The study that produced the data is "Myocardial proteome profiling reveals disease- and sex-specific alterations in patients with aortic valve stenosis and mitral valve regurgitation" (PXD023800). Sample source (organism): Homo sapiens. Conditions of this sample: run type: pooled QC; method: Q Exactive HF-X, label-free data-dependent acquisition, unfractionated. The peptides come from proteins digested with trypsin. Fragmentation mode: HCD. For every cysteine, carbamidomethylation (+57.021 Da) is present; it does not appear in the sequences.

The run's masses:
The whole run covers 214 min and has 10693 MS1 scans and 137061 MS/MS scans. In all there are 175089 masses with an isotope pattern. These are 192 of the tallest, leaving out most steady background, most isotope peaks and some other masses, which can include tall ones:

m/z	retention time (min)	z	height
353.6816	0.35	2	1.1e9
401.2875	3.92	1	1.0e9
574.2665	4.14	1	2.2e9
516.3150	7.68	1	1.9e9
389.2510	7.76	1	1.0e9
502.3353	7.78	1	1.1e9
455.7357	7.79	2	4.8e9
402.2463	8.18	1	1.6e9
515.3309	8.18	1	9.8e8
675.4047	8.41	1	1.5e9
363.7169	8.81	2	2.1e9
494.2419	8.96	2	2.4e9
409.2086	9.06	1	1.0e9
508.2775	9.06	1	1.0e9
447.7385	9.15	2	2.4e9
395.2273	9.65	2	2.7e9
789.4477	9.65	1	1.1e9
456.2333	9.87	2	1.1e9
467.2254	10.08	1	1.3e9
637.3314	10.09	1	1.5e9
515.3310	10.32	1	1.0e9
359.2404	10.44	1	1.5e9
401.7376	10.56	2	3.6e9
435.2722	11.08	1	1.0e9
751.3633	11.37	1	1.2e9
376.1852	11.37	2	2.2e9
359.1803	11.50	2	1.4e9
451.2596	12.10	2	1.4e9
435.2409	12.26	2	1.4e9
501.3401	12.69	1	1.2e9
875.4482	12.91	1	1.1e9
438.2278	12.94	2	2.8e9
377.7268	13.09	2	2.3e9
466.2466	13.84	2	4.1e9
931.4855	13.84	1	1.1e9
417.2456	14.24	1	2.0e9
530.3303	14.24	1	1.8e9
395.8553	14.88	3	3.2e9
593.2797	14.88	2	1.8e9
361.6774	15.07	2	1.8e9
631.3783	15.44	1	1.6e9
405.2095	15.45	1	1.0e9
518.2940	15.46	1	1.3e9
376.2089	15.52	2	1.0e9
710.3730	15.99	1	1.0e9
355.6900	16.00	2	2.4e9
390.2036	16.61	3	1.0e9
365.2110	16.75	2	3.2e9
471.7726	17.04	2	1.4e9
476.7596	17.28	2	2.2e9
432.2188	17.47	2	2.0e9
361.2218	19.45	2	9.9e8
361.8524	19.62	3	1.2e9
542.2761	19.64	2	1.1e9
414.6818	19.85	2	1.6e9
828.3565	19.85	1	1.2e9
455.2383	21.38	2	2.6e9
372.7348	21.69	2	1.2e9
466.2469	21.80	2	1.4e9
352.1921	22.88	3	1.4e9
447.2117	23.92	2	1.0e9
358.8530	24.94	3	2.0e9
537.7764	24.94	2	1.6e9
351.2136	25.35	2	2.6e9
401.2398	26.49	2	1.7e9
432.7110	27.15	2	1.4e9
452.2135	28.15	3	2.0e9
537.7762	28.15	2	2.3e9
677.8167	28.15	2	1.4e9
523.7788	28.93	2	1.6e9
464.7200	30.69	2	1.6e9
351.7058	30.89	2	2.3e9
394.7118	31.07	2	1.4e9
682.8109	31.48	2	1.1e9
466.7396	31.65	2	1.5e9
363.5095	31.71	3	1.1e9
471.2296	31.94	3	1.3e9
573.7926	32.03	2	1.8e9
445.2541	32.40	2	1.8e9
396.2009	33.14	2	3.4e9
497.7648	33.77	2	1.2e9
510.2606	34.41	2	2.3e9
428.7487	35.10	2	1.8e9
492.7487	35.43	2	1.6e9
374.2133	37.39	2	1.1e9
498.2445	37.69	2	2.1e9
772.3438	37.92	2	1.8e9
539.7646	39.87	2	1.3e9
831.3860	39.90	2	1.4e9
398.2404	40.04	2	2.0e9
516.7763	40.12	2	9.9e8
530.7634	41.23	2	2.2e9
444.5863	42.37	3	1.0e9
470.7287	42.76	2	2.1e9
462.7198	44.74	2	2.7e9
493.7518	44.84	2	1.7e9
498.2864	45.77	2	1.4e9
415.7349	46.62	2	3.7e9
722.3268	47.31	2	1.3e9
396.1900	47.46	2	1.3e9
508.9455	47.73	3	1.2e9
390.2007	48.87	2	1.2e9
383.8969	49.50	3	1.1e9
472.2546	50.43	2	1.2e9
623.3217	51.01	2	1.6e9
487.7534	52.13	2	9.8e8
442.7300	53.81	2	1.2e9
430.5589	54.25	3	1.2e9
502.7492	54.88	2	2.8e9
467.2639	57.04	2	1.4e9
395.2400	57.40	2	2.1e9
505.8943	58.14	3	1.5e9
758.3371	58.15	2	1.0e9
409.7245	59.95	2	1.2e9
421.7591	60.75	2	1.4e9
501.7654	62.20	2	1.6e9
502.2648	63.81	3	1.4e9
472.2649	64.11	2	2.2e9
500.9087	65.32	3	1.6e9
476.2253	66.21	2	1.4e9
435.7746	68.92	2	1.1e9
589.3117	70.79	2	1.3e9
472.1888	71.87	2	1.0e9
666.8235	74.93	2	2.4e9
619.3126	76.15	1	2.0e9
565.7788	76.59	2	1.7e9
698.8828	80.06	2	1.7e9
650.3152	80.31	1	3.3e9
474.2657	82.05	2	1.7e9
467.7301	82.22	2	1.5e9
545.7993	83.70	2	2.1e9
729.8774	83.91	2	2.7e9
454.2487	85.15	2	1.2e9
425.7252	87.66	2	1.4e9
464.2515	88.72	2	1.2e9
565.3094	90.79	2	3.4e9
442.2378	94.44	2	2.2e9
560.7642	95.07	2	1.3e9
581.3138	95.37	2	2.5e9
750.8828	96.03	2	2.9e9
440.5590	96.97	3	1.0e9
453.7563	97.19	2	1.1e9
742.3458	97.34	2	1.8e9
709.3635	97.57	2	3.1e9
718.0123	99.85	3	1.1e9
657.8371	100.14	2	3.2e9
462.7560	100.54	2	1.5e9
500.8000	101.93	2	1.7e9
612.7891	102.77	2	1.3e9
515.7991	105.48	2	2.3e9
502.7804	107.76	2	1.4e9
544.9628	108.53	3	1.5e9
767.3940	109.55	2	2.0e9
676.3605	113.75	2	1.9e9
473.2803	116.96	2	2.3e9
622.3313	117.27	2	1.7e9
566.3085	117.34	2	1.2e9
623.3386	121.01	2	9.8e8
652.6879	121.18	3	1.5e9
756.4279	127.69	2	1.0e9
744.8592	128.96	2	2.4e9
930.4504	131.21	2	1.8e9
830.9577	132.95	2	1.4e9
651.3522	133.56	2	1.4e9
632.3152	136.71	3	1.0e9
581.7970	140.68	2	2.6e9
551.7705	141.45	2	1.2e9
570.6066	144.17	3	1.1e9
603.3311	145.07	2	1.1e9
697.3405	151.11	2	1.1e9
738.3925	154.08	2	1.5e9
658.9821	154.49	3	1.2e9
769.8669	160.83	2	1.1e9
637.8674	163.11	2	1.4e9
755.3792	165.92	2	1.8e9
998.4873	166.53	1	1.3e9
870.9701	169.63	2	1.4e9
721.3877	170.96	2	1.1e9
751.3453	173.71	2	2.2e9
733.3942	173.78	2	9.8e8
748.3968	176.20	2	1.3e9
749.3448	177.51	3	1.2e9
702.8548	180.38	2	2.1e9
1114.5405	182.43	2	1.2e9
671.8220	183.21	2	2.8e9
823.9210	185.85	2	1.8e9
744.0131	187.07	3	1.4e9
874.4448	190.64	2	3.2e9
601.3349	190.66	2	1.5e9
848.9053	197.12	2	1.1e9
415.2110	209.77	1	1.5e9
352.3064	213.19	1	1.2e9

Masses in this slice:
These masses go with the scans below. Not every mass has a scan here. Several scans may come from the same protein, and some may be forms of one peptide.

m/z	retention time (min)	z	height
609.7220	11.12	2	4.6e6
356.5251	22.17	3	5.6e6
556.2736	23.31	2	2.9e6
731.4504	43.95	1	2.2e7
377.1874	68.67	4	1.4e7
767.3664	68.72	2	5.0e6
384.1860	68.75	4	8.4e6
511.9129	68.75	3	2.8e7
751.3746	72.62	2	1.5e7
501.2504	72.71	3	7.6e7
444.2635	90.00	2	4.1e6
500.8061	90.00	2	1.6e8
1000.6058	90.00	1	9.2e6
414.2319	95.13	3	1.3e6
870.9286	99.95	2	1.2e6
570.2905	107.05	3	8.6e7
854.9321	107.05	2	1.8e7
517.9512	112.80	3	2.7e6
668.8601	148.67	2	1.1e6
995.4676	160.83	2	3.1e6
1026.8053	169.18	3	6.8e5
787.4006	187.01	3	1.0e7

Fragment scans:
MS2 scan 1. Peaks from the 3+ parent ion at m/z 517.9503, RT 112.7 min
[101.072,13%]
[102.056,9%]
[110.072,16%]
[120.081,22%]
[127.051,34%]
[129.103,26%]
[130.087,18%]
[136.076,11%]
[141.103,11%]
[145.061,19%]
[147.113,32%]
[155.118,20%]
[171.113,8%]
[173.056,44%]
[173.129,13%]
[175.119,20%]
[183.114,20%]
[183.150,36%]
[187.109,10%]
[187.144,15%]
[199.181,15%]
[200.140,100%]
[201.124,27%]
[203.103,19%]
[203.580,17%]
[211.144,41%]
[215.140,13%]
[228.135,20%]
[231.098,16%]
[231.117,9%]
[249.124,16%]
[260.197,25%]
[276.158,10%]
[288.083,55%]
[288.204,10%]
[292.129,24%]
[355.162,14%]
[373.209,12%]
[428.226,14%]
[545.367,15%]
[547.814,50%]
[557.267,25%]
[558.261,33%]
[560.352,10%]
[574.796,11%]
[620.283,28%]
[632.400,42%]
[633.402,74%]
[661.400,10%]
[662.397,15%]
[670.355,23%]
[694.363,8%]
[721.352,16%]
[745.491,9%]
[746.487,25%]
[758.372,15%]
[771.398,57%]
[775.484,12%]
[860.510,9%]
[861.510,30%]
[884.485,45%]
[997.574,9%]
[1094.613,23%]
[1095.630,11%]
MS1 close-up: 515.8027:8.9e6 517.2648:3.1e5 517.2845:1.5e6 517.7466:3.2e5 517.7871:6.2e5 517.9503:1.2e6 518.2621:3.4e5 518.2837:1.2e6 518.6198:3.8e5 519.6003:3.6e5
ID: NITEPIITLEGHSK (99%)
Source protein: Coronin-6 (CORO6, Q6QEF8)
Peaks accounted for:
[101.072,13%] ?
[102.056,9%] Imm-E
[110.072,16%] Imm-H
[120.081,22%] ?
[127.051,34%] ?
[129.103,26%] y_1-H2O
[130.087,18%] y_1-NH3
[136.076,11%] ?
[141.103,11%] ?
[145.061,19%] ?
[147.113,32%] y_1
[155.118,20%] ?
[171.113,8%] ?
[173.056,44%] ?
[173.129,13%] ?
[175.119,20%] ?
[183.114,20%] ?
[183.150,36%] ?
[187.109,10%] ?
[187.144,15%] ?
[199.181,15%] ?
[200.140,100%] a_2
[201.124,27%] ?
[203.103,19%] ?
[203.580,17%] ?
[211.144,41%] ?
[215.140,13%] ?
[228.135,20%] b_2
[231.098,16%] ?
[231.117,9%] ?
[249.124,16%] ?
[260.197,25%] ?
[276.158,10%] ?
[288.083,55%] ?
[288.204,10%] ?
[292.129,24%] ?
[355.162,14%] ?
[373.209,12%] ?
[428.226,14%] y_4
[545.367,15%] ?
[547.814,50%] y_10(2+)
[557.267,25%] y_5
[558.261,33%] ?
[560.352,10%] ?
[574.796,11%] ?
[620.283,28%] ?
[632.400,42%] ?
[633.402,74%] ?
[661.400,10%] ?
[662.397,15%] ?
[670.355,23%] y_6
[694.363,8%] b_13-H2O(2+)
[721.352,16%] ?
[745.491,9%] ?
[746.487,25%] ?
[758.372,15%] ?
[771.398,57%] y_7
[775.484,12%] ?
[860.510,9%] ?
[861.510,30%] ?
[884.485,45%] y_8
[997.574,9%] y_9
[1094.613,23%] y_10
[1095.630,11%] ?
Another precursor seems to contribute: GDDLSTAILK, 2+, precursor 516.78. Ions: 173.056 is b_2, 260.197 is y_2, 288.083 is b_3, 545.367 is y_5, 632.400 is y_6, 860.510 is y_8

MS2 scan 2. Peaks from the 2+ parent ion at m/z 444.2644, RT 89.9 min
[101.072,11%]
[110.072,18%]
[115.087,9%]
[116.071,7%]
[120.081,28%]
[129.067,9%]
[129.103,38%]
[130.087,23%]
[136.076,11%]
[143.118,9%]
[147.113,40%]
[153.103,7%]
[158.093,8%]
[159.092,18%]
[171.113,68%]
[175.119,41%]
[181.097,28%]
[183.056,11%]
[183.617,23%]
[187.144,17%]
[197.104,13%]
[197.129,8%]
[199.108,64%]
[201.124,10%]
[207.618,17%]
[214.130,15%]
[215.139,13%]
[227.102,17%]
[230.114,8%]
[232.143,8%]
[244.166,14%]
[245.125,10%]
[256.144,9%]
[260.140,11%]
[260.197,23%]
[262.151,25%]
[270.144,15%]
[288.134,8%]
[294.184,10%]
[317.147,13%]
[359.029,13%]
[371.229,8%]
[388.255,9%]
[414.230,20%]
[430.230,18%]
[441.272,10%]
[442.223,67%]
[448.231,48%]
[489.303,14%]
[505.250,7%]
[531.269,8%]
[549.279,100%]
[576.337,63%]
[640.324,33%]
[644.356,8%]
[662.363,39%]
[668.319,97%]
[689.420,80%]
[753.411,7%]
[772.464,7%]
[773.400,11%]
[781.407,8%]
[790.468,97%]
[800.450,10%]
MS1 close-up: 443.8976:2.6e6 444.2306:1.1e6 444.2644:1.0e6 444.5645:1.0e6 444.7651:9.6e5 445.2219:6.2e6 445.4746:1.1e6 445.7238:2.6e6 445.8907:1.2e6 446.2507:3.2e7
ID: PTISTQLK (99%)
Source protein: Vinculin (VCL, P18206)
Peaks accounted for:
[101.072,11%] Imm-Q
[110.072,18%] ?
[115.087,9%] ?
[116.071,7%] ?
[120.081,28%] ?
[129.067,9%] ?
[129.103,38%] y_1-H2O
[130.087,23%] y_1-NH3
[136.076,11%] ?
[143.118,9%] ?
[147.113,40%] y_1
[153.103,7%] ?
[158.093,8%] ?
[159.092,18%] ?
[171.113,68%] a_2
[175.119,41%] ?
[181.097,28%] b_2-H2O
[183.056,11%] ?
[183.617,23%] ?
[187.144,17%] ?
[197.104,13%] ?
[197.129,8%] ?
[199.108,64%] b_2
[201.124,10%] ?
[207.618,17%] ?
[214.130,15%] ?
[215.139,13%] ?
[227.102,17%] ?
[230.114,8%] ?
[232.143,8%] ?
[244.166,14%] ?
[245.125,10%] ?
[256.144,9%] ?
[260.140,11%] ?
[260.197,23%] y_2
[262.151,25%] ?
[270.144,15%] ?
[288.134,8%] ?
[294.184,10%] b_3-H2O
[317.147,13%] internal-STQ
[359.029,13%] ?
[371.229,8%] y_3-NH3
[388.255,9%] y_3
[414.230,20%] ?
[430.230,18%] internal-ISTQ
[441.272,10%] ?
[442.223,67%] ?
[448.231,48%] ?
[489.303,14%] y_4
[505.250,7%] ?
[531.269,8%] ?
[549.279,100%] ?
[576.337,63%] y_5
[640.324,33%] ?
[644.356,8%] ?
[662.363,39%] ?
[668.319,97%] ?
[689.420,80%] y_6
[753.411,7%] ?
[772.464,7%] y_7-H2O
[773.400,11%] ?
[781.407,8%] ?
[790.468,97%] y_7
[800.450,10%] ?

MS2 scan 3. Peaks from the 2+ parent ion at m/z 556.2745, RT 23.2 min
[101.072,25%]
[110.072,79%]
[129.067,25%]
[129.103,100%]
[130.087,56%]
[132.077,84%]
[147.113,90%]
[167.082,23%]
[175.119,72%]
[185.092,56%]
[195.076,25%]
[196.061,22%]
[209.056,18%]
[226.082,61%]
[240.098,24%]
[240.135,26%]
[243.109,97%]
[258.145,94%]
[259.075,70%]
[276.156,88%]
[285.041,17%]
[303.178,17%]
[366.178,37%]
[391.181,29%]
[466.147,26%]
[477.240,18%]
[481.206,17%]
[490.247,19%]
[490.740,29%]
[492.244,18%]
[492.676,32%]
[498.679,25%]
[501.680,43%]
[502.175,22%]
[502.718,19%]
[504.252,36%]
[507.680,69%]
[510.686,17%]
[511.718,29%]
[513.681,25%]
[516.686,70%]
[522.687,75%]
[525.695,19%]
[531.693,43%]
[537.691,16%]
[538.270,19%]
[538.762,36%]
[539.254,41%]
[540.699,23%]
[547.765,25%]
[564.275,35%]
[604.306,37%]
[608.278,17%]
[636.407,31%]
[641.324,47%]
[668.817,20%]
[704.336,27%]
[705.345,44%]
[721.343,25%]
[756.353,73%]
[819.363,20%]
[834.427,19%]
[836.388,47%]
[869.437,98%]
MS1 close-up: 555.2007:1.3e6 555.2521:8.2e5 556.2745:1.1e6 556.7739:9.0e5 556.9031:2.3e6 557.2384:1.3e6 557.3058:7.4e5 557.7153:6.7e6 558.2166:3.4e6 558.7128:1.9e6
ID: NQIDHIDEK (99%)
Source protein: Lumican (LUM, P51884)
Peaks accounted for:
[101.072,25%] Imm-Q
[110.072,79%] Imm-H
[129.067,25%] ?
[129.103,100%] y_1-H2O
[130.087,56%] y_1-NH3
[132.077,84%] ?
[147.113,90%] y_1
[167.082,23%] ?
[175.119,72%] ?
[185.092,56%] ?
[195.076,25%] ?
[196.061,22%] ?
[209.056,18%] ?
[226.082,61%] b_2-NH3
[240.098,24%] ?
[240.135,26%] ?
[243.109,97%] b_2
[258.145,94%] y_2-H2O
[259.075,70%] ?
[276.156,88%] y_2
[285.041,17%] ?
[303.178,17%] ?
[366.178,37%] internal-IDH
[391.181,29%] y_3
[466.147,26%] ?
[477.240,18%] ?
[481.206,17%] internal-DHID
[490.247,19%] y_8-H2O(2+)
[490.740,29%] y_8-NH3(2+)
[492.244,18%] ?
[492.676,32%] ?
[498.679,25%] ?
[501.680,43%] ?
[502.175,22%] ?
[502.718,19%] ?
[504.252,36%] ?
[507.680,69%] ?
[510.686,17%] ?
[511.718,29%] ?
[513.681,25%] ?
[516.686,70%] ?
[522.687,75%] ?
[525.695,19%] ?
[531.693,43%] ?
[537.691,16%] ?
[538.270,19%] ?
[538.762,36%] ?
[539.254,41%] ?
[540.699,23%] ?
[547.765,25%] precursor-NH3(2+)
[564.275,35%] ?
[604.306,37%] ?
[608.278,17%] b_5
[636.407,31%] ?
[641.324,47%] y_5
[668.817,20%] ?
[704.336,27%] b_6-NH3
[705.345,44%] ?
[721.343,25%] ?
[756.353,73%] y_6
[819.363,20%] b_7-NH3
[834.427,19%] ?
[836.388,47%] b_7
[869.437,98%] y_7

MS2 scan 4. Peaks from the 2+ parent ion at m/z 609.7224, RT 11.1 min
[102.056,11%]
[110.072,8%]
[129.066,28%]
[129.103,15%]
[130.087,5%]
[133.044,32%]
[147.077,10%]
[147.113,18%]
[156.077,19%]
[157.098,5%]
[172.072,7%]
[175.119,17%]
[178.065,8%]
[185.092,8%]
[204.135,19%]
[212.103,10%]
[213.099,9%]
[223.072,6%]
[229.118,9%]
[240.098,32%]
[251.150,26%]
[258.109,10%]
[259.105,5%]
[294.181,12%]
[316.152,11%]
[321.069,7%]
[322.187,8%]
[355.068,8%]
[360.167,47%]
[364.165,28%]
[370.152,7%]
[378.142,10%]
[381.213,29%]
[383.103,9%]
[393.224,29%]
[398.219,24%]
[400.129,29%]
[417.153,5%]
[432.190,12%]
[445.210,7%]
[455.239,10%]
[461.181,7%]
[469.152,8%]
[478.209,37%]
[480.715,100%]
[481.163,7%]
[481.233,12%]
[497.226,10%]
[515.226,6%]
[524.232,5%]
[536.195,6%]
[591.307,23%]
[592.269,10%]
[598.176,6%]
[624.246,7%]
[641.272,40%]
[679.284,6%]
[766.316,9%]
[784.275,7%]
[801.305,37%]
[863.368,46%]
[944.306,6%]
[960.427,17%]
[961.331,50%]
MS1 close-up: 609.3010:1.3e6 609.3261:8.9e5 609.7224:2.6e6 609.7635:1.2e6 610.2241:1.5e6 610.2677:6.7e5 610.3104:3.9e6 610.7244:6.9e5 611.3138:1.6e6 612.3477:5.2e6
ID: EQCCYNCGK (99%)
Source protein: CCHC-type zinc finger nucleic acid binding protein (CNBP, P62633)
Peaks accounted for:
[102.056,11%] a_1
[110.072,8%] ?
[129.066,28%] ?
[129.103,15%] y_1-H2O
[130.087,5%] y_1-NH3
[133.044,32%] Imm-C(cam)
[147.077,10%] ?
[147.113,18%] y_1
[156.077,19%] ?
[157.098,5%] ?
[172.072,7%] ?
[175.119,17%] ?
[178.065,8%] ?
[185.092,8%] ?
[204.135,19%] y_2
[212.103,10%] ?
[213.099,9%] ?
[223.072,6%] ?
[229.118,9%] ?
[240.098,32%] b_2-H2O
[251.150,26%] ?
[258.109,10%] b_2
[259.105,5%] ?
[294.181,12%] ?
[316.152,11%] ?
[321.069,7%] ?
[322.187,8%] ?
[355.068,8%] ?
[360.167,47%] ?
[364.165,28%] y_3
[370.152,7%] ?
[378.142,10%] ?
[381.213,29%] ?
[383.103,9%] ?
[393.224,29%] ?
[398.219,24%] ?
[400.129,29%] b_3-H2O
[417.153,5%] ?
[432.190,12%] ?
[445.210,7%] ?
[455.239,10%] ?
[461.181,7%] y_4-NH3
[469.152,8%] ?
[478.209,37%] y_4
[480.715,100%] ?
[481.163,7%] ?
[481.233,12%] ?
[497.226,10%] ?
[515.226,6%] ?
[524.232,5%] ?
[536.195,6%] ?
[591.307,23%] ?
[592.269,10%] ?
[598.176,6%] internal-CCYN
[624.246,7%] y_5-NH3
[641.272,40%] y_5
[679.284,6%] ?
[766.316,9%] ?
[784.275,7%] y_6-NH3
[801.305,37%] y_6
[863.368,46%] ?
[944.306,6%] y_7-NH3
[960.427,17%] ?
[961.331,50%] y_7

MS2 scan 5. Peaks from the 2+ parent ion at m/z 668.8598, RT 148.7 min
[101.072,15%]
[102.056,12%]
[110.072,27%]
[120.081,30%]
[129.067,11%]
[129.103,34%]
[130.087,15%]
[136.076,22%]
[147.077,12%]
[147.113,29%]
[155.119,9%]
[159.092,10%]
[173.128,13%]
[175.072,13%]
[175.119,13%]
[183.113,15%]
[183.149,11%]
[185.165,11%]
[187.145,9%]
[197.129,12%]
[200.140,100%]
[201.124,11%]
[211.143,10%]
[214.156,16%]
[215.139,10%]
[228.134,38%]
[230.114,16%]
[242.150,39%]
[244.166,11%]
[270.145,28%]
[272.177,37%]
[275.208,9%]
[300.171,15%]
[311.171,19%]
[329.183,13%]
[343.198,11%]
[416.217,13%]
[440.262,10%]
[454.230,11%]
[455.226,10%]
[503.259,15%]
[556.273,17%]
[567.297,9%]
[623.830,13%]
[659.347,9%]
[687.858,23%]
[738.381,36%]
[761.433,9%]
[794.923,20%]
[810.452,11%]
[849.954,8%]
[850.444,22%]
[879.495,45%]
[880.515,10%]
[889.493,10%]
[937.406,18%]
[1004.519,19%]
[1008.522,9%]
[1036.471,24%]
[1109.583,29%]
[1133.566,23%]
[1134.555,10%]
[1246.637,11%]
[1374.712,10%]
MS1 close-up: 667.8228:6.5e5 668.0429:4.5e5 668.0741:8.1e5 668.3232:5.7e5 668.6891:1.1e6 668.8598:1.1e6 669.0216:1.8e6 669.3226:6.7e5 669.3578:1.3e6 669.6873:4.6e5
Compared with scan 1, this peptide measures about 215.12 Da lighter. Recurring here: scan 1's b_2. Moved by the same mass: scan 1's y_6 to 455.226 (y_4 here), y_7 to 556.273 (y_5 here), y_10 to 879.495 (y_8 here).
ID: NITEPIITLEGH (85%)
Source protein: Coronin-6 (CORO6, Q6QEF8)
Peaks accounted for:
[101.072,15%] ?
[102.056,12%] Imm-E
[110.072,27%] Imm-H
[120.081,30%] ?
[129.067,11%] ?
[129.103,34%] ?
[130.087,15%] ?
[136.076,22%] ?
[147.077,12%] ?
[147.113,29%] ?
[155.119,9%] ?
[159.092,10%] ?
[173.128,13%] ?
[175.072,13%] ?
[175.119,13%] ?
[183.113,15%] ?
[183.149,11%] ?
[185.165,11%] ?
[187.145,9%] ?
[197.129,12%] ?
[200.140,100%] a_2
[201.124,11%] ?
[211.143,10%] ?
[214.156,16%] ?
[215.139,10%] ?
[228.134,38%] b_2
[230.114,16%] ?
[242.150,39%] ?
[244.166,11%] ?
[270.145,28%] ?
[272.177,37%] ?
[275.208,9%] ?
[300.171,15%] ?
[311.171,19%] b_3-H2O
[329.183,13%] b_3
[343.198,11%] ?
[416.217,13%] ?
[440.262,10%] ?
[454.230,11%] ?
[455.226,10%] y_4
[503.259,15%] ?
[556.273,17%] y_5
[567.297,9%] ?
[623.830,13%] ?
[659.347,9%] ?
[687.858,23%] ?
[738.381,36%] ?
[761.433,9%] ?
[794.923,20%] ?
[810.452,11%] ?
[849.954,8%] ?
[850.444,22%] ?
[879.495,45%] y_8
[880.515,10%] ?
[889.493,10%] ?
[937.406,18%] ?
[1004.519,19%] ?
[1008.522,9%] ?
[1036.471,24%] ?
[1109.583,29%] y_10
[1133.566,23%] ?
[1134.555,10%] ?
[1246.637,11%] ?
[1374.712,10%] ?

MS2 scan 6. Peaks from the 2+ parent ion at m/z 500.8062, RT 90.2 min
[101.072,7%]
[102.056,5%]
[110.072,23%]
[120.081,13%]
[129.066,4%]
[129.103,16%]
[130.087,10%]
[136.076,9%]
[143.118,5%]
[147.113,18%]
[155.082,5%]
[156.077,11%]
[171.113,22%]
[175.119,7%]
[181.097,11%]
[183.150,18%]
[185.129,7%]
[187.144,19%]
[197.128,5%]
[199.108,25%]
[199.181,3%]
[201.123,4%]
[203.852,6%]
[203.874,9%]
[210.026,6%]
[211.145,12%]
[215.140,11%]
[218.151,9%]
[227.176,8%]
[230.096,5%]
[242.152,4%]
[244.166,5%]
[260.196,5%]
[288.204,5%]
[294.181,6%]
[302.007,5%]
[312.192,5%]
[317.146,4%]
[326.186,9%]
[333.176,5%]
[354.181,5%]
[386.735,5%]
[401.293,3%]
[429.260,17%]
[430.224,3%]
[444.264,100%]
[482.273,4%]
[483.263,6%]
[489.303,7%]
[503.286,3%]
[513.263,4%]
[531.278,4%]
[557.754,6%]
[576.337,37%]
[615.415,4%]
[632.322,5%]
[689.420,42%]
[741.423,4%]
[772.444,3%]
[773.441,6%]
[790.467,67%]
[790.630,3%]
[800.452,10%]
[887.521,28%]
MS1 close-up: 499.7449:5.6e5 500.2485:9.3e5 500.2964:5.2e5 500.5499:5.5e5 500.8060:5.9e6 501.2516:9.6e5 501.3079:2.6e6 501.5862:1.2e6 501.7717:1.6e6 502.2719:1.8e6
Compared with scan 2, the neutral mass is about 113.08 Da heavier. The two peak together, so the shorter may have broken off the longer in the ion source. The peaks in common include scan 2's y_1, y_2, y_4, y_5, y_6 and y_7. Moved by the same mass: that scan's b_2 to 312.192 (b_3 here).
ID: IPTISTQLK (99%)
Source protein: Vinculin (VCL, P18206)
Peaks accounted for:
[101.072,7%] Imm-Q
[102.056,5%] ?
[110.072,23%] ?
[120.081,13%] ?
[129.066,4%] ?
[129.103,16%] y_1-H2O
[130.087,10%] y_1-NH3
[136.076,9%] ?
[143.118,5%] ?
[147.113,18%] y_1
[155.082,5%] ?
[156.077,11%] ?
[171.113,22%] internal-PT-CO
[175.119,7%] ?
[181.097,11%] internal-PT-H2O
[183.150,18%] a_2
[185.129,7%] ?
[187.144,19%] internal-TI-CO
[197.128,5%] internal-TI-H2O
[199.108,25%] internal-PT
[199.181,3%] ?
[201.123,4%] internal-IS
[203.852,6%] ?
[203.874,9%] ?
[210.026,6%] ?
[211.145,12%] b_2
[215.140,11%] internal-TI
[218.151,9%] ?
[227.176,8%] ?
[230.096,5%] ?
[242.152,4%] internal-QL
[244.166,5%] ?
[260.196,5%] y_2
[288.204,5%] ?
[294.181,6%] b_3-H2O
[302.007,5%] ?
[312.192,5%] b_3
[317.146,4%] internal-STQ
[326.186,9%] ?
[333.176,5%] ?
[354.181,5%] ?
[386.735,5%] y_7-H2O(2+)
[401.293,3%] ?
[429.260,17%] ?
[430.224,3%] ?
[444.264,100%] y_8(2+)
[482.273,4%] ?
[483.263,6%] ?
[489.303,7%] y_4
[503.286,3%] ?
[513.263,4%] ?
[531.278,4%] ?
[557.754,6%] ?
[576.337,37%] y_5
[615.415,4%] ?
[632.322,5%] ?
[689.420,42%] y_6
[741.423,4%] ?
[772.444,3%] ?
[773.441,6%] y_7-NH3
[790.467,67%] y_7
[790.630,3%] ?
[800.452,10%] ?
[887.521,28%] y_8

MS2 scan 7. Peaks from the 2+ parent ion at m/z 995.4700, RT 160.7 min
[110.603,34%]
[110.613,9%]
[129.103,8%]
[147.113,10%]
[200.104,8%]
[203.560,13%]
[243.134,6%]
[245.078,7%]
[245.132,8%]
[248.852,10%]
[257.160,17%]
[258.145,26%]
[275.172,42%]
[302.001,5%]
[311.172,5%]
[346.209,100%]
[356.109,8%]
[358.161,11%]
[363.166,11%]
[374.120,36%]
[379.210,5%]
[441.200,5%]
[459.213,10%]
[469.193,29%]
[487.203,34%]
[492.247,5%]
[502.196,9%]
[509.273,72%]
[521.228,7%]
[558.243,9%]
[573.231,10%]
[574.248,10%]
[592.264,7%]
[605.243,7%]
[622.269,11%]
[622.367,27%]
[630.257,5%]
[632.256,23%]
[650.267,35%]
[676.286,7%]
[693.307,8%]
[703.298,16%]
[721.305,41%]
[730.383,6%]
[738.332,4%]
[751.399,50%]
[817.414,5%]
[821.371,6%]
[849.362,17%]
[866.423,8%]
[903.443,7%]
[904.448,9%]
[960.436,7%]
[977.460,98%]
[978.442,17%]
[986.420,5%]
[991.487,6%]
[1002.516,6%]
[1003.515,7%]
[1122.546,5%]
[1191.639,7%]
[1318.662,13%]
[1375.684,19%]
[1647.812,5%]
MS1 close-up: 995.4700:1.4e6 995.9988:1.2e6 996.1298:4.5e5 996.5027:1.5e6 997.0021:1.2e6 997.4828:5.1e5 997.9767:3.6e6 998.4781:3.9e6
ID: KTNDDWWQVKPDENSK (90%)
Source protein: Rho GTPase-activating protein 12 (ARHGAP12, Q8IWW6)
Peaks accounted for:
[110.603,34%] ?
[110.613,9%] ?
[129.103,8%] y_1-H2O
[147.113,10%] y_1
[200.104,8%] ?
[203.560,13%] ?
[243.134,6%] ?
[245.078,7%] ?
[245.132,8%] ?
[248.852,10%] ?
[257.160,17%] ?
[258.145,26%] ?
[275.172,42%] ?
[302.001,5%] ?
[311.172,5%] ?
[346.209,100%] ?
[356.109,8%] ?
[358.161,11%] ?
[363.166,11%] ?
[374.120,36%] ?
[379.210,5%] ?
[441.200,5%] ?
[459.213,10%] b_4
[469.193,29%] ?
[487.203,34%] ?
[492.247,5%] ?
[502.196,9%] ?
[509.273,72%] ?
[521.228,7%] ?
[558.243,9%] ?
[573.231,10%] ?
[574.248,10%] b_5
[592.264,7%] y_5
[605.243,7%] ?
[622.269,11%] ?
[622.367,27%] ?
[630.257,5%] ?
[632.256,23%] ?
[650.267,35%] ?
[676.286,7%] ?
[693.307,8%] ?
[703.298,16%] ?
[721.305,41%] ?
[730.383,6%] ?
[738.332,4%] ?
[751.399,50%] ?
[817.414,5%] y_7
[821.371,6%] ?
[849.362,17%] ?
[866.423,8%] ?
[903.443,7%] ?
[904.448,9%] ?
[960.436,7%] ?
[977.460,98%] ?
[978.442,17%] ?
[986.420,5%] ?
[991.487,6%] ?
[1002.516,6%] ?
[1003.515,7%] ?
[1122.546,5%] ?
[1191.639,7%] ?
[1318.662,13%] ?
[1375.684,19%] ?
[1647.812,5%] ?
Another precursor seems to contribute: MLVSGQGPVMENAQGLGFR, 2+, precursor 996.00. Ions: 245.132 is b_2, 379.210 is y_3, 1122.546 is y_10, 1318.662 is y_12, 1375.684 is y_13

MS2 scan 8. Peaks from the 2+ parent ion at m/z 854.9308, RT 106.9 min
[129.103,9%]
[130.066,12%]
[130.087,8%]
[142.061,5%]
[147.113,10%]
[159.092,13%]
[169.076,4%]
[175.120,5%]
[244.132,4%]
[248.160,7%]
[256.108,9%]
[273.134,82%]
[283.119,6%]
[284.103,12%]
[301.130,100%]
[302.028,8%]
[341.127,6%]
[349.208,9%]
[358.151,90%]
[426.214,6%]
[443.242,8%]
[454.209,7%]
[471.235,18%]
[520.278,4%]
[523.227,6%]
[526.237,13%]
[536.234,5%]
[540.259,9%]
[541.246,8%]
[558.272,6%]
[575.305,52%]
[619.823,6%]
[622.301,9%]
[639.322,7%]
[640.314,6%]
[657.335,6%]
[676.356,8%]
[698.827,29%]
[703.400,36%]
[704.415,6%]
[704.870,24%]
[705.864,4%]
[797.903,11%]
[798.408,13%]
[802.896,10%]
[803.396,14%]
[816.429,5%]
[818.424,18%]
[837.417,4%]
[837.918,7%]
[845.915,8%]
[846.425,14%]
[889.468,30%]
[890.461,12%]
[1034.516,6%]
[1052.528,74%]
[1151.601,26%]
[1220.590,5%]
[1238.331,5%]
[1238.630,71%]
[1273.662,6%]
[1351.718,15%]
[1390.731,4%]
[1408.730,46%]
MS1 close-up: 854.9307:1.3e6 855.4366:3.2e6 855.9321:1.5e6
ID: NWGLSVYADKPETTK (99%)
Source protein: Alpha-1-acid glycoprotein 1 (ORM1, P02763)
Peaks accounted for:
[129.103,9%] y_1-H2O
[130.066,12%] ?
[130.087,8%] y_1-NH3
[142.061,5%] ?
[147.113,10%] y_1
[159.092,13%] Imm-W
[169.076,4%] ?
[175.120,5%] ?
[244.132,4%] ?
[248.160,7%] y_2
[256.108,9%] ?
[273.134,82%] a_2
[283.119,6%] b_2-H2O
[284.103,12%] b_2-NH3
[301.130,100%] b_2
[302.028,8%] ?
[341.127,6%] b_3-NH3
[349.208,9%] y_3
[358.151,90%] b_3
[426.214,6%] ?
[443.242,8%] a_4
[454.209,7%] b_4-NH3
[471.235,18%] b_4
[520.278,4%] ?
[523.227,6%] ?
[526.237,13%] ?
[536.234,5%] ?
[540.259,9%] b_5-H2O
[541.246,8%] b_5-NH3
[558.272,6%] b_5
[575.305,52%] y_5
[619.823,6%] y_11(2+)
[622.301,9%] ?
[639.322,7%] b_6-H2O
[640.314,6%] b_6-NH3
[657.335,6%] b_6
[676.356,8%] y_12(2+)
[698.827,29%] ?
[703.400,36%] y_6
[704.415,6%] ?
[704.870,24%] y_13(2+)
[705.864,4%] ?
[797.903,11%] y_14(2+)
[798.408,13%] y_14(2+) iso1
[802.896,10%] ?
[803.396,14%] ?
[816.429,5%] ?
[818.424,18%] y_7
[837.417,4%] ?
[837.918,7%] ?
[845.915,8%] precursor-H2O(2+)
[846.425,14%] precursor-NH3(2+)
[889.468,30%] y_8
[890.461,12%] ?
[1034.516,6%] y_9-H2O
[1052.528,74%] y_9
[1151.601,26%] y_10
[1220.590,5%] ?
[1238.331,5%] ?
[1238.630,71%] y_11
[1273.662,6%] ?
[1351.718,15%] y_12
[1390.731,4%] y_13-H2O
[1408.730,46%] y_13

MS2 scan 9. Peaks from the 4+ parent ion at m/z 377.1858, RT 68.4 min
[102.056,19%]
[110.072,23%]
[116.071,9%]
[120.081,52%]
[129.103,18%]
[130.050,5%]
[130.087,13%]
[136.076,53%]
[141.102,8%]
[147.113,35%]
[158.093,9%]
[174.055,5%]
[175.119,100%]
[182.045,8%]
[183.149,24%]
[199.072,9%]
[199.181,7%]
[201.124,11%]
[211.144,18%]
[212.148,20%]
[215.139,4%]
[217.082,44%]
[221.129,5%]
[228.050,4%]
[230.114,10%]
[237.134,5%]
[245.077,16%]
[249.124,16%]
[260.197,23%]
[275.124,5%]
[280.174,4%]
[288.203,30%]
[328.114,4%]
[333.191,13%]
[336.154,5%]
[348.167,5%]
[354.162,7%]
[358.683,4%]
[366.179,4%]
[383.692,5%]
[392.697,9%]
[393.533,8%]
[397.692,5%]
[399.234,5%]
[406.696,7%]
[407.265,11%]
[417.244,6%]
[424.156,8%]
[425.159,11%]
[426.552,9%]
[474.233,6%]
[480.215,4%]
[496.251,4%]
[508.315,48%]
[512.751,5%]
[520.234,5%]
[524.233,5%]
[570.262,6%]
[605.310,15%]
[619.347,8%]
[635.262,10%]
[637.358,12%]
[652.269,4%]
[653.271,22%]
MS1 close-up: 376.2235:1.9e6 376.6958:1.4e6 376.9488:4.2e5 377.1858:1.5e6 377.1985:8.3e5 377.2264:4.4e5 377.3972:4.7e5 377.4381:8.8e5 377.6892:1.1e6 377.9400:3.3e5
ID: IW(+3.99)HHSFYNELR (30%)
Source protein: Actin, aortic smooth muscle (ACTA2, P62736) (or a close relative), if the peptide is right
Peaks accounted for:
[102.056,19%] Imm-E
[110.072,23%] Imm-H
[116.071,9%] ?
[120.081,52%] Imm-F
[129.103,18%] ?
[130.050,5%] ?
[130.087,13%] ?
[136.076,53%] Imm-Y
[141.102,8%] ?
[147.113,35%] ?
[158.093,9%] y_1-NH3
[174.055,5%] ?
[175.119,100%] y_1
[182.045,8%] ?
[183.149,24%] ?
[199.072,9%] ?
[199.181,7%] ?
[201.124,11%] ?
[211.144,18%] ?
[212.148,20%] ?
[215.139,4%] ?
[217.082,44%] ?
[221.129,5%] ?
[228.050,4%] ?
[230.114,10%] ?
[237.134,5%] ?
[245.077,16%] ?
[249.124,16%] ?
[260.197,23%] ?
[275.124,5%] ?
[280.174,4%] ?
[288.203,30%] y_2
[328.114,4%] ?
[333.191,13%] ?
[336.154,5%] ?
[348.167,5%] ?
[354.162,7%] ?
[358.683,4%] ?
[366.179,4%] ?
[383.692,5%] ?
[392.697,9%] ?
[393.533,8%] ?
[397.692,5%] b_6-H2O(2+)
[399.234,5%] y_3-H2O
[406.696,7%] b_6(2+)
[407.265,11%] ?
[417.244,6%] y_3
[424.156,8%] ?
[425.159,11%] ?
[426.552,9%] ?
[474.233,6%] ?
[480.215,4%] ?
[496.251,4%] ?
[508.315,48%] ?
[512.751,5%] ?
[520.234,5%] ?
[524.233,5%] ?
[570.262,6%] ?
[605.310,15%] ?
[619.347,8%] ?
[635.262,10%] ?
[637.358,12%] ?
[652.269,4%] ?
[653.271,22%] ?

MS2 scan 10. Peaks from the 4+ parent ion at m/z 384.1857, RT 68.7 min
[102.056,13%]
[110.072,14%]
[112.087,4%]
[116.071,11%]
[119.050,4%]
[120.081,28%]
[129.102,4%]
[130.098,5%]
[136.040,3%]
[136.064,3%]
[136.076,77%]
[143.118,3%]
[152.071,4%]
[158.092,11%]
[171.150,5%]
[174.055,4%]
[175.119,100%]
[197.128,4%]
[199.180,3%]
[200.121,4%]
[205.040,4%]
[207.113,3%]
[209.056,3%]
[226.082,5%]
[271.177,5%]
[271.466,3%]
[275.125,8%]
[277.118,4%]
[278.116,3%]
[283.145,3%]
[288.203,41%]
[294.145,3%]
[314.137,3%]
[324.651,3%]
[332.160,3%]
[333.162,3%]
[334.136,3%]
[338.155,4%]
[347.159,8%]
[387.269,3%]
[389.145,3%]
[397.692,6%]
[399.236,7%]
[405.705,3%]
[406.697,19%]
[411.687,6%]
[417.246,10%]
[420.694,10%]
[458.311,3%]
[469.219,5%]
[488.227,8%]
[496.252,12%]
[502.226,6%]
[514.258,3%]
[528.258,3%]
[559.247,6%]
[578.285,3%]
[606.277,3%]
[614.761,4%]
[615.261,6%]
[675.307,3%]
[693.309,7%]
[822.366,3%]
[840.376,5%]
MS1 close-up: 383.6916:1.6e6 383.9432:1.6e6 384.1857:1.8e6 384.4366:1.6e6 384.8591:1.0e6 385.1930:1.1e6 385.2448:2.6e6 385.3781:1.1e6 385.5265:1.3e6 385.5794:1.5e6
ID: IW(+31.99)HHSFYNELR (85%)
Source protein: Actin, aortic smooth muscle (ACTA2, P62736) (or a close relative)
Peaks accounted for:
[102.056,13%] Imm-E
[110.072,14%] Imm-H
[112.087,4%] Imm-R-NH3
[116.071,11%] ?
[119.050,4%] ?
[120.081,28%] Imm-F
[129.102,4%] ?
[130.098,5%] ?
[136.040,3%] ?
[136.064,3%] ?
[136.076,77%] Imm-Y
[143.118,3%] ?
[152.071,4%] ?
[158.092,11%] y_1-NH3
[171.150,5%] ?
[174.055,4%] ?
[175.119,100%] y_1
[197.128,4%] ?
[199.180,3%] ?
[200.121,4%] y_3-H2O(2+)
[205.040,4%] ?
[207.113,3%] ?
[209.056,3%] ?
[226.082,5%] ?
[271.177,5%] y_2-NH3
[271.466,3%] ?
[275.125,8%] internal-HH
[277.118,4%] ?
[278.116,3%] internal-YN
[283.145,3%] ?
[288.203,41%] y_2
[294.145,3%] ?
[314.137,3%] ?
[324.651,3%] ?
[332.160,3%] b_2
[333.162,3%] ?
[334.136,3%] ?
[338.155,4%] b_5-H2O(2+)
[347.159,8%] b_5(2+)
[387.269,3%] ?
[389.145,3%] ?
[397.692,6%] ?
[399.236,7%] y_3-H2O
[405.705,3%] ?
[406.697,19%] ?
[411.687,6%] b_6-H2O(2+)
[417.246,10%] y_3
[420.694,10%] b_6(2+)
[458.311,3%] ?
[469.219,5%] b_3
[488.227,8%] ?
[496.252,12%] ?
[502.226,6%] b_7(2+)
[514.258,3%] y_4-NH3
[528.258,3%] ?
[559.247,6%] b_8(2+)
[578.285,3%] a_4
[606.277,3%] b_4
[614.761,4%] b_9-H2O(2+)
[615.261,6%] b_9-H2O(2+) iso1
[675.307,3%] b_5-H2O
[693.309,7%] b_5
[822.366,3%] b_6-H2O
[840.376,5%] b_6

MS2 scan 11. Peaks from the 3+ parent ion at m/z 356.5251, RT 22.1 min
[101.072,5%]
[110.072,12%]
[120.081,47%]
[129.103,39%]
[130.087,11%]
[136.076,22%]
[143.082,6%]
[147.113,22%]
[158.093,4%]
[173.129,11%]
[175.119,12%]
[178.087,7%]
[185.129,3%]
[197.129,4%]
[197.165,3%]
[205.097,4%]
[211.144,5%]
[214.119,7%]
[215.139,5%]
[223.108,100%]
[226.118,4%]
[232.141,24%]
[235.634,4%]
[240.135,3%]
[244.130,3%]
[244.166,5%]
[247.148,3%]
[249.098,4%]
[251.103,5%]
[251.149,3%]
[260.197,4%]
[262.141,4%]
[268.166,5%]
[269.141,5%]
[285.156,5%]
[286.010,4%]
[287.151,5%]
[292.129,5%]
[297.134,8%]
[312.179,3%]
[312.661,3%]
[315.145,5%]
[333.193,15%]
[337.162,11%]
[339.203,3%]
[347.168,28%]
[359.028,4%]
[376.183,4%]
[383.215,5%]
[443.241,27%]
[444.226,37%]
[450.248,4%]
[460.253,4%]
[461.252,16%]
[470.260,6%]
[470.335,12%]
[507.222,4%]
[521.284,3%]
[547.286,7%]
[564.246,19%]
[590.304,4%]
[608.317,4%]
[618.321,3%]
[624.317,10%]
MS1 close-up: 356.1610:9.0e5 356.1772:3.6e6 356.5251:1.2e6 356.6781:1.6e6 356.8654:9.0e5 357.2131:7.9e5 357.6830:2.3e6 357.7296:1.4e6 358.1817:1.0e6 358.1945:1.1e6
ID: AQHIASIDGR (99%)
Source protein: Mitochondrial carrier homolog 2 (MTCH2, Q9Y6C9)
Peaks accounted for:
[101.072,5%] Imm-Q
[110.072,12%] Imm-H
[120.081,47%] ?
[129.103,39%] ?
[130.087,11%] ?
[136.076,22%] ?
[143.082,6%] ?
[147.113,22%] ?
[158.093,4%] y_1-NH3
[173.129,11%] ?
[175.119,12%] y_1
[178.087,7%] ?
[185.129,3%] ?
[197.129,4%] ?
[197.165,3%] ?
[205.097,4%] ?
[211.144,5%] ?
[214.119,7%] ?
[215.139,5%] ?
[223.108,100%] ?
[226.118,4%] ?
[232.141,24%] y_2
[235.634,4%] ?
[240.135,3%] ?
[244.130,3%] ?
[244.166,5%] ?
[247.148,3%] ?
[249.098,4%] ?
[251.103,5%] ?
[251.149,3%] ?
[260.197,4%] ?
[262.141,4%] ?
[268.166,5%] ?
[269.141,5%] ?
[285.156,5%] ?
[286.010,4%] ?
[287.151,5%] ?
[292.129,5%] ?
[297.134,8%] ?
[312.179,3%] ?
[312.661,3%] ?
[315.145,5%] ?
[333.193,15%] ?
[337.162,11%] b_3
[339.203,3%] ?
[347.168,28%] y_3
[359.028,4%] ?
[376.183,4%] ?
[383.215,5%] ?
[443.241,27%] ?
[444.226,37%] ?
[450.248,4%] b_4
[460.253,4%] y_4
[461.252,16%] ?
[470.260,6%] ?
[470.335,12%] ?
[507.222,4%] ?
[521.284,3%] b_5
[547.286,7%] y_5
[564.246,19%] ?
[590.304,4%] b_6-H2O
[608.317,4%] b_6
[618.321,3%] y_6
[624.317,10%] ?

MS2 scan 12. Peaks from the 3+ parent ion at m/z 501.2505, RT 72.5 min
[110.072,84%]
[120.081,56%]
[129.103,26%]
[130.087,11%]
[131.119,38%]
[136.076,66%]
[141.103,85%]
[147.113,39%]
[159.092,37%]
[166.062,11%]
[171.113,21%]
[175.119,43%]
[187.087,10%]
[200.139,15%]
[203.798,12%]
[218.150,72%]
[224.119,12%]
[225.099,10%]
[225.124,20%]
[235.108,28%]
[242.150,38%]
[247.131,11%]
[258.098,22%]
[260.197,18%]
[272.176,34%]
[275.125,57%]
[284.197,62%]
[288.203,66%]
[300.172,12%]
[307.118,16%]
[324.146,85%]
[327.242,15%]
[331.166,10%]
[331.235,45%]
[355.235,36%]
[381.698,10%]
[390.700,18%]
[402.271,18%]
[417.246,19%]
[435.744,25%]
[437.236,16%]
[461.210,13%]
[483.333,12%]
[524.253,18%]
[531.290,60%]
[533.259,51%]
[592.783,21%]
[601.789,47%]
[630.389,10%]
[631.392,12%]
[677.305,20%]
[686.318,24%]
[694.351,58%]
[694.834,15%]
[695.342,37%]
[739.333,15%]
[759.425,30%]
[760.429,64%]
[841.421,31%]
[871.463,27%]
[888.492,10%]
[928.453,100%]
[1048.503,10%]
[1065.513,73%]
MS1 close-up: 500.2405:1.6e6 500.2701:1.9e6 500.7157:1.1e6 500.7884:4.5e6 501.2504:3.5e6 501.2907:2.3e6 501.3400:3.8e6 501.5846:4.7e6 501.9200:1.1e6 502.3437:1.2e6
Compared with scan 10, the neutral mass is about 31.98 Da lighter. The peaks in common include that scan's y_1, y_2 and y_3. Moved by the same mass, divided by the ion's charge: scan 10's b_2 to 300.172, b_5(2+) to 331.166.
ID: IWHHSFYNELR (99%)
Source protein: Actin, aortic smooth muscle (ACTA2, P62736) (or a close relative)
Peaks accounted for:
[110.072,84%] Imm-H
[120.081,56%] Imm-F
[129.103,26%] ?
[130.087,11%] ?
[131.119,38%] ?
[136.076,66%] Imm-Y
[141.103,85%] ?
[147.113,39%] ?
[159.092,37%] Imm-W
[166.062,11%] ?
[171.113,21%] ?
[175.119,43%] y_1
[187.087,10%] ?
[200.139,15%] ?
[203.798,12%] ?
[218.150,72%] ?
[224.119,12%] ?
[225.099,10%] internal-HS
[225.124,20%] ?
[235.108,28%] internal-SF
[242.150,38%] ?
[247.131,11%] internal-HH-CO
[258.098,22%] ?
[260.197,18%] ?
[272.176,34%] a_2
[275.125,57%] internal-HH
[284.197,62%] ?
[288.203,66%] y_2
[300.172,12%] b_2
[307.118,16%] ?
[324.146,85%] internal-WH
[327.242,15%] ?
[331.166,10%] b_5(2+)
[331.235,45%] ?
[355.235,36%] ?
[381.698,10%] ?
[390.700,18%] ?
[402.271,18%] ?
[417.246,19%] y_3
[435.744,25%] ?
[437.236,16%] ?
[461.210,13%] ?
[483.333,12%] ?
[524.253,18%] y_8-H2O(2+)
[531.290,60%] y_4
[533.259,51%] y_8(2+)
[592.783,21%] y_9-H2O(2+)
[601.789,47%] y_9(2+)
[630.389,10%] ?
[631.392,12%] ?
[677.305,20%] ?
[686.318,24%] y_10-NH3(2+)
[694.351,58%] y_5
[694.834,15%] y_10(2+)
[695.342,37%] ?
[739.333,15%] ?
[759.425,30%] ?
[760.429,64%] ?
[841.421,31%] y_6
[871.463,27%] ?
[888.492,10%] ?
[928.453,100%] y_7
[1048.503,10%] ?
[1065.513,73%] y_8

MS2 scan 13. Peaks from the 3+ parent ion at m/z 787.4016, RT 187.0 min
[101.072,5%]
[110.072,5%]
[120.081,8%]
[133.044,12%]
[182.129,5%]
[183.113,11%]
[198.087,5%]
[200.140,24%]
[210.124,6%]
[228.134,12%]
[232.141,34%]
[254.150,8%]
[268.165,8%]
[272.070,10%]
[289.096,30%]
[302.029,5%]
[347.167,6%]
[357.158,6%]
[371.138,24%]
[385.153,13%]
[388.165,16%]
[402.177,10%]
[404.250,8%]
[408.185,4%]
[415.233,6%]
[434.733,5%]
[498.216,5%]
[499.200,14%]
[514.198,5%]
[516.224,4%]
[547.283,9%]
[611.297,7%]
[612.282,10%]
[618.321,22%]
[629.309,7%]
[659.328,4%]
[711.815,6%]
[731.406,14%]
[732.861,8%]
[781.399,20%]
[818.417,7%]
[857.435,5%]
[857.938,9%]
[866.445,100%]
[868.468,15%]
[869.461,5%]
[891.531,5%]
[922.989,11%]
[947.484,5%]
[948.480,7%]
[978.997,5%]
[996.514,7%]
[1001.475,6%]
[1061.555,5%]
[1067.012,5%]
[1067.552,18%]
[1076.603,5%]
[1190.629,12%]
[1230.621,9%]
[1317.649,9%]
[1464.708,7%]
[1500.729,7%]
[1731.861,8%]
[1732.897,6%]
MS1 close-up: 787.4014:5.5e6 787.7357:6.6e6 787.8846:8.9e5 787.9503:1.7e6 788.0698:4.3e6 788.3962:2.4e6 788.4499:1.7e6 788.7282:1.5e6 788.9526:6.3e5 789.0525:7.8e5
Against scan 11, this peptide measures about 1292.63 Da heavier. The peaks in common include that scan's y_2, y_3, y_5 and y_6.
ID: QVCQLPGLFSYAQHIASIDGR (99%)
Source protein: Mitochondrial carrier homolog 2 (MTCH2, Q9Y6C9)
Peaks accounted for:
[101.072,5%] a_1
[110.072,5%] Imm-H
[120.081,8%] Imm-F
[133.044,12%] Imm-C(cam)
[182.129,5%] ?
[183.113,11%] ?
[198.087,5%] ?
[200.140,24%] a_2
[210.124,6%] b_2-H2O
[228.134,12%] b_2
[232.141,34%] y_2
[254.150,8%] ?
[268.165,8%] internal-LPG
[272.070,10%] ?
[289.096,30%] internal-CQ
[302.029,5%] ?
[347.167,6%] y_3
[357.158,6%] ?
[371.138,24%] b_3-NH3
[385.153,13%] ?
[388.165,16%] b_3
[402.177,10%] internal-CQL
[404.250,8%] ?
[408.185,4%] ?
[415.233,6%] internal-PGLF
[434.733,5%] y_8(2+)
[498.216,5%] b_4-H2O
[499.200,14%] b_4-NH3
[514.198,5%] ?
[516.224,4%] b_4
[547.283,9%] y_5
[611.297,7%] b_5-H2O
[612.282,10%] b_5-NH3
[618.321,22%] y_6
[629.309,7%] b_5
[659.328,4%] y_12(2+)
[711.815,6%] ?
[731.406,14%] y_7
[732.861,8%] y_13(2+)
[781.399,20%] precursor-H2O(3+)
[818.417,7%] ?
[857.435,5%] y_16-H2O(2+)
[857.938,9%] y_16-NH3(2+)
[866.445,100%] y_16(2+)
[868.468,15%] y_8
[869.461,5%] ?
[891.531,5%] ?
[922.989,11%] y_17(2+)
[947.484,5%] ?
[948.480,7%] ?
[978.997,5%] ?
[996.514,7%] y_9
[1001.475,6%] ?
[1061.555,5%] ?
[1067.012,5%] y_19(2+)
[1067.552,18%] y_10
[1076.603,5%] ?
[1190.629,12%] ?
[1230.621,9%] y_11
[1317.649,9%] y_12
[1464.708,7%] y_13
[1500.729,7%] ?
[1731.861,8%] y_16
[1732.897,6%] ?

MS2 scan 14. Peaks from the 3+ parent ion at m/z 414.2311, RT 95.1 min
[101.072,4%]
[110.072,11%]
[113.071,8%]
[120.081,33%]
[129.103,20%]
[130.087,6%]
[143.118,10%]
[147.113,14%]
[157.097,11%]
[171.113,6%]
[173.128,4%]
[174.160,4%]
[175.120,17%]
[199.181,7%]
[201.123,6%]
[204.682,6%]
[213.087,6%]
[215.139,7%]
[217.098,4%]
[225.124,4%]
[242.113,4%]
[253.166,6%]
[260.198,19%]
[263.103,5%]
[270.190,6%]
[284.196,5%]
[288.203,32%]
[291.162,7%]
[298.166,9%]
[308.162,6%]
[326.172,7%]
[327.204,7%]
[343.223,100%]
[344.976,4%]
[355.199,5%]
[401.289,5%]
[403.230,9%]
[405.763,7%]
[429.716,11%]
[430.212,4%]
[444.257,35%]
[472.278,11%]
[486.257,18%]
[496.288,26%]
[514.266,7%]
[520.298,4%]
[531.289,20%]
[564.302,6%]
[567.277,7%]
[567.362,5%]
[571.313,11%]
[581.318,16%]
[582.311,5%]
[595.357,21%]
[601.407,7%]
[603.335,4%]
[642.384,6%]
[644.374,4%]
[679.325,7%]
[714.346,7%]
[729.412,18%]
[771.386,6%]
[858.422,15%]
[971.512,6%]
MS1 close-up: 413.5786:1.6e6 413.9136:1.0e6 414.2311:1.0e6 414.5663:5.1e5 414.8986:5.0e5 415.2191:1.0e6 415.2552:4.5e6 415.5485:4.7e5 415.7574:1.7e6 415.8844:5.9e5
ID: VGILSW(+3.99)HPTAR (90%)
Source protein: Coronin-6 (CORO6, Q6QEF8)
Peaks accounted for:
[101.072,4%] ?
[110.072,11%] Imm-H
[113.071,8%] ?
[120.081,33%] ?
[129.103,20%] a_2
[130.087,6%] ?
[143.118,10%] ?
[147.113,14%] ?
[157.097,11%] b_2
[171.113,6%] ?
[173.128,4%] ?
[174.160,4%] ?
[175.120,17%] y_1
[199.181,7%] ?
[201.123,6%] ?
[204.682,6%] ?
[213.087,6%] ?
[215.139,7%] ?
[217.098,4%] ?
[225.124,4%] ?
[242.113,4%] ?
[253.166,6%] ?
[260.198,19%] ?
[263.103,5%] ?
[270.190,6%] ?
[284.196,5%] internal-GIL
[288.203,32%] ?
[291.162,7%] y_5(2+)
[298.166,9%] ?
[308.162,6%] ?
[326.172,7%] ?
[327.204,7%] ?
[343.223,100%] ?
[344.976,4%] ?
[355.199,5%] ?
[401.289,5%] ?
[403.230,9%] ?
[405.763,7%] ?
[429.716,11%] y_7(2+)
[430.212,4%] ?
[444.257,35%] y_4
[472.278,11%] ?
[486.257,18%] y_8(2+)
[496.288,26%] ?
[514.266,7%] ?
[520.298,4%] ?
[531.289,20%] ?
[564.302,6%] ?
[567.277,7%] ?
[567.362,5%] ?
[571.313,11%] y_10(2+)
[581.318,16%] y_5
[582.311,5%] ?
[595.357,21%] ?
[601.407,7%] ?
[603.335,4%] ?
[642.384,6%] ?
[644.374,4%] ?
[679.325,7%] ?
[714.346,7%] ?
[729.412,18%] ?
[771.386,6%] y_6
[858.422,15%] y_7
[971.512,6%] y_8

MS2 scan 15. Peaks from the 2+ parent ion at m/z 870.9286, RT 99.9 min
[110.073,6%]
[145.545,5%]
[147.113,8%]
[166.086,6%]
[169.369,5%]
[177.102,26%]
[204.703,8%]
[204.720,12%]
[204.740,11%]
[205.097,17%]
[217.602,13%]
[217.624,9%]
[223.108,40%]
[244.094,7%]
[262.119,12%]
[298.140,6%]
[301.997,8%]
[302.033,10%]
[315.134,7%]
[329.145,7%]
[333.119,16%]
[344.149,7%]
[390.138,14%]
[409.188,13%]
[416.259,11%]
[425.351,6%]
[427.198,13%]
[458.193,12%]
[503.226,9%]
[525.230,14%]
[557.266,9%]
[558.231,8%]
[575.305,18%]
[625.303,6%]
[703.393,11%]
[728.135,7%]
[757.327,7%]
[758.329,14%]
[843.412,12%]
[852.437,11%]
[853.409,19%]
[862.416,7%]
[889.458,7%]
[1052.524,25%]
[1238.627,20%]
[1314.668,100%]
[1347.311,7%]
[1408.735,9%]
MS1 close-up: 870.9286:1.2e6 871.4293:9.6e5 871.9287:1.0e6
Against scan 8, this peptide measures about 32.00 Da heavier. The peaks in common include scan 8's y_1, y_5, y_6, y_8, y_9, y_11 and y_13. Moved by the same mass: that scan's b_2 to 333.119, b_3 to 390.138, b_4 to 503.226.
ID: NW(+31.99)GLSVYADKPETTK (90%)
Source protein: Alpha-1-acid glycoprotein 1 (ORM1, P02763)
Peaks accounted for:
[110.073,6%] ?
[145.545,5%] ?
[147.113,8%] y_1
[166.086,6%] ?
[169.369,5%] ?
[177.102,26%] ?
[204.703,8%] ?
[204.720,12%] ?
[204.740,11%] ?
[205.097,17%] ?
[217.602,13%] ?
[217.624,9%] ?
[223.108,40%] ?
[244.094,7%] ?
[262.119,12%] ?
[298.140,6%] ?
[301.997,8%] ?
[302.033,10%] ?
[315.134,7%] ?
[329.145,7%] ?
[333.119,16%] b_2
[344.149,7%] ?
[390.138,14%] b_3
[409.188,13%] ?
[416.259,11%] ?
[425.351,6%] ?
[427.198,13%] ?
[458.193,12%] ?
[503.226,9%] b_4
[525.230,14%] ?
[557.266,9%] ?
[558.231,8%] ?
[575.305,18%] y_5
[625.303,6%] ?
[703.393,11%] y_6
[728.135,7%] ?
[757.327,7%] ?
[758.329,14%] ?
[843.412,12%] ?
[852.437,11%] ?
[853.409,19%] ?
[862.416,7%] precursor-NH3(2+)
[889.458,7%] y_8
[1052.524,25%] y_9
[1238.627,20%] y_11
[1314.668,100%] ?
[1347.311,7%] ?
[1408.735,9%] y_13

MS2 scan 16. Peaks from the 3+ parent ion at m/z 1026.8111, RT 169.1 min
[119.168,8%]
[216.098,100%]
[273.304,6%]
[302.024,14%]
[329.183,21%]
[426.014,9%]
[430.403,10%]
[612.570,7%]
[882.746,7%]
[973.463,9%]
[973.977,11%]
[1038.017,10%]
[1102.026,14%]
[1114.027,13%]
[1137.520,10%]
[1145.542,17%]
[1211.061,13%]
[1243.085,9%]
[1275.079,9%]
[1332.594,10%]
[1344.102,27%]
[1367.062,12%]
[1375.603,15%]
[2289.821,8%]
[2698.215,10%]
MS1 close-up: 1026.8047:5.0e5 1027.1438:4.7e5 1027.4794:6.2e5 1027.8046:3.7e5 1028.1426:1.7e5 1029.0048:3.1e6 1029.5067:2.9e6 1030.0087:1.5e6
ID: TNISDEESEQATEM(+15.99)LVHNAQNLM(+15.99)QSVK (35%)
Source protein: Vinculin (VCL, P18206), if the peptide is right
Peaks accounted for:
[119.168,8%] ?
[216.098,100%] b_2
[273.304,6%] ?
[302.024,14%] ?
[329.183,21%] b_3
[426.014,9%] ?
[430.403,10%] ?
[612.570,7%] ?
[882.746,7%] ?
[973.463,9%] y_17(2+)
[973.977,11%] ?
[1038.017,10%] ?
[1102.026,14%] y_19(2+)
[1114.027,13%] ?
[1137.520,10%] ?
[1145.542,17%] y_20(2+)
[1211.061,13%] ?
[1243.085,9%] ?
[1275.079,9%] ?
[1332.594,10%] ?
[1344.102,27%] ?
[1367.062,12%] ?
[1375.603,15%] y_24(2+)
[2289.821,8%] ?
[2698.215,10%] ?

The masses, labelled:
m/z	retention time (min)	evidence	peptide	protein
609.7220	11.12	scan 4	EQCCYNCGK	CNBP
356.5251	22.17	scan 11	AQHIASIDGR	MTCH2
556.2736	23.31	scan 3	NQIDHIDEK	LUM
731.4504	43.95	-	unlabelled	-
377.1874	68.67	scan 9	IW(+3.99)HHSFYNELR (only a guess)	ACTA2 (or a close relative), if the peptide is right
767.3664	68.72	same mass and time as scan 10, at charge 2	IW(+31.99)HHSFYNELR	ACTA2 (or a close relative)
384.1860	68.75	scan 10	IW(+31.99)HHSFYNELR	ACTA2 (or a close relative)
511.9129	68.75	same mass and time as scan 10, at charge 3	IW(+31.99)HHSFYNELR	ACTA2 (or a close relative)
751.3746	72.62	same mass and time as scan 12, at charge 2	IWHHSFYNELR	ACTA2 (or a close relative)
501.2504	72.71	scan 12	IWHHSFYNELR	ACTA2 (or a close relative)
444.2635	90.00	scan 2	PTISTQLK	VCL
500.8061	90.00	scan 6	IPTISTQLK	VCL
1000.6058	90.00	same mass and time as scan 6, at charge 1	IPTISTQLK	VCL
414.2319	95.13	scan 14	VGILSW(+3.99)HPTAR	CORO6
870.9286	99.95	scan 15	NW(+31.99)GLSVYADKPETTK	ORM1
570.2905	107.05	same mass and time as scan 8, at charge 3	NWGLSVYADKPETTK	ORM1
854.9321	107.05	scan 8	NWGLSVYADKPETTK	ORM1
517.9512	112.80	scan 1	NITEPIITLEGHSK	CORO6
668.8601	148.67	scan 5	NITEPIITLEGH	CORO6
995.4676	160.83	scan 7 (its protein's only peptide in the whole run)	KTNDDWWQVKPDENSK	ARHGAP12 (rests on one peptide)
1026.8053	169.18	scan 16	TNISDEESEQATEM(+15.99)LVHNAQNLM(+15.99)QSVK (only a guess)	VCL, if the peptide is right
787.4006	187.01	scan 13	QVCQLPGLFSYAQHIASIDGR	MTCH2

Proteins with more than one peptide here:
- Scans 1, 5 and 14: 3 peptides of Coronin-6 (CORO6, Q6QEF8). These scans cover residues 119-132 and 134-144 of its 472 residues.
- Scans 2 and 6: 2 peptides of Vinculin (VCL, P18206). These scans cover residues 1056-1064 of its 1134 residues. Scan 16 may belong here too.
- Scans 11 and 13: 2 peptides of Mitochondrial carrier homolog 2 (MTCH2, Q9Y6C9). These scans cover residues 47-67 of its 303 residues.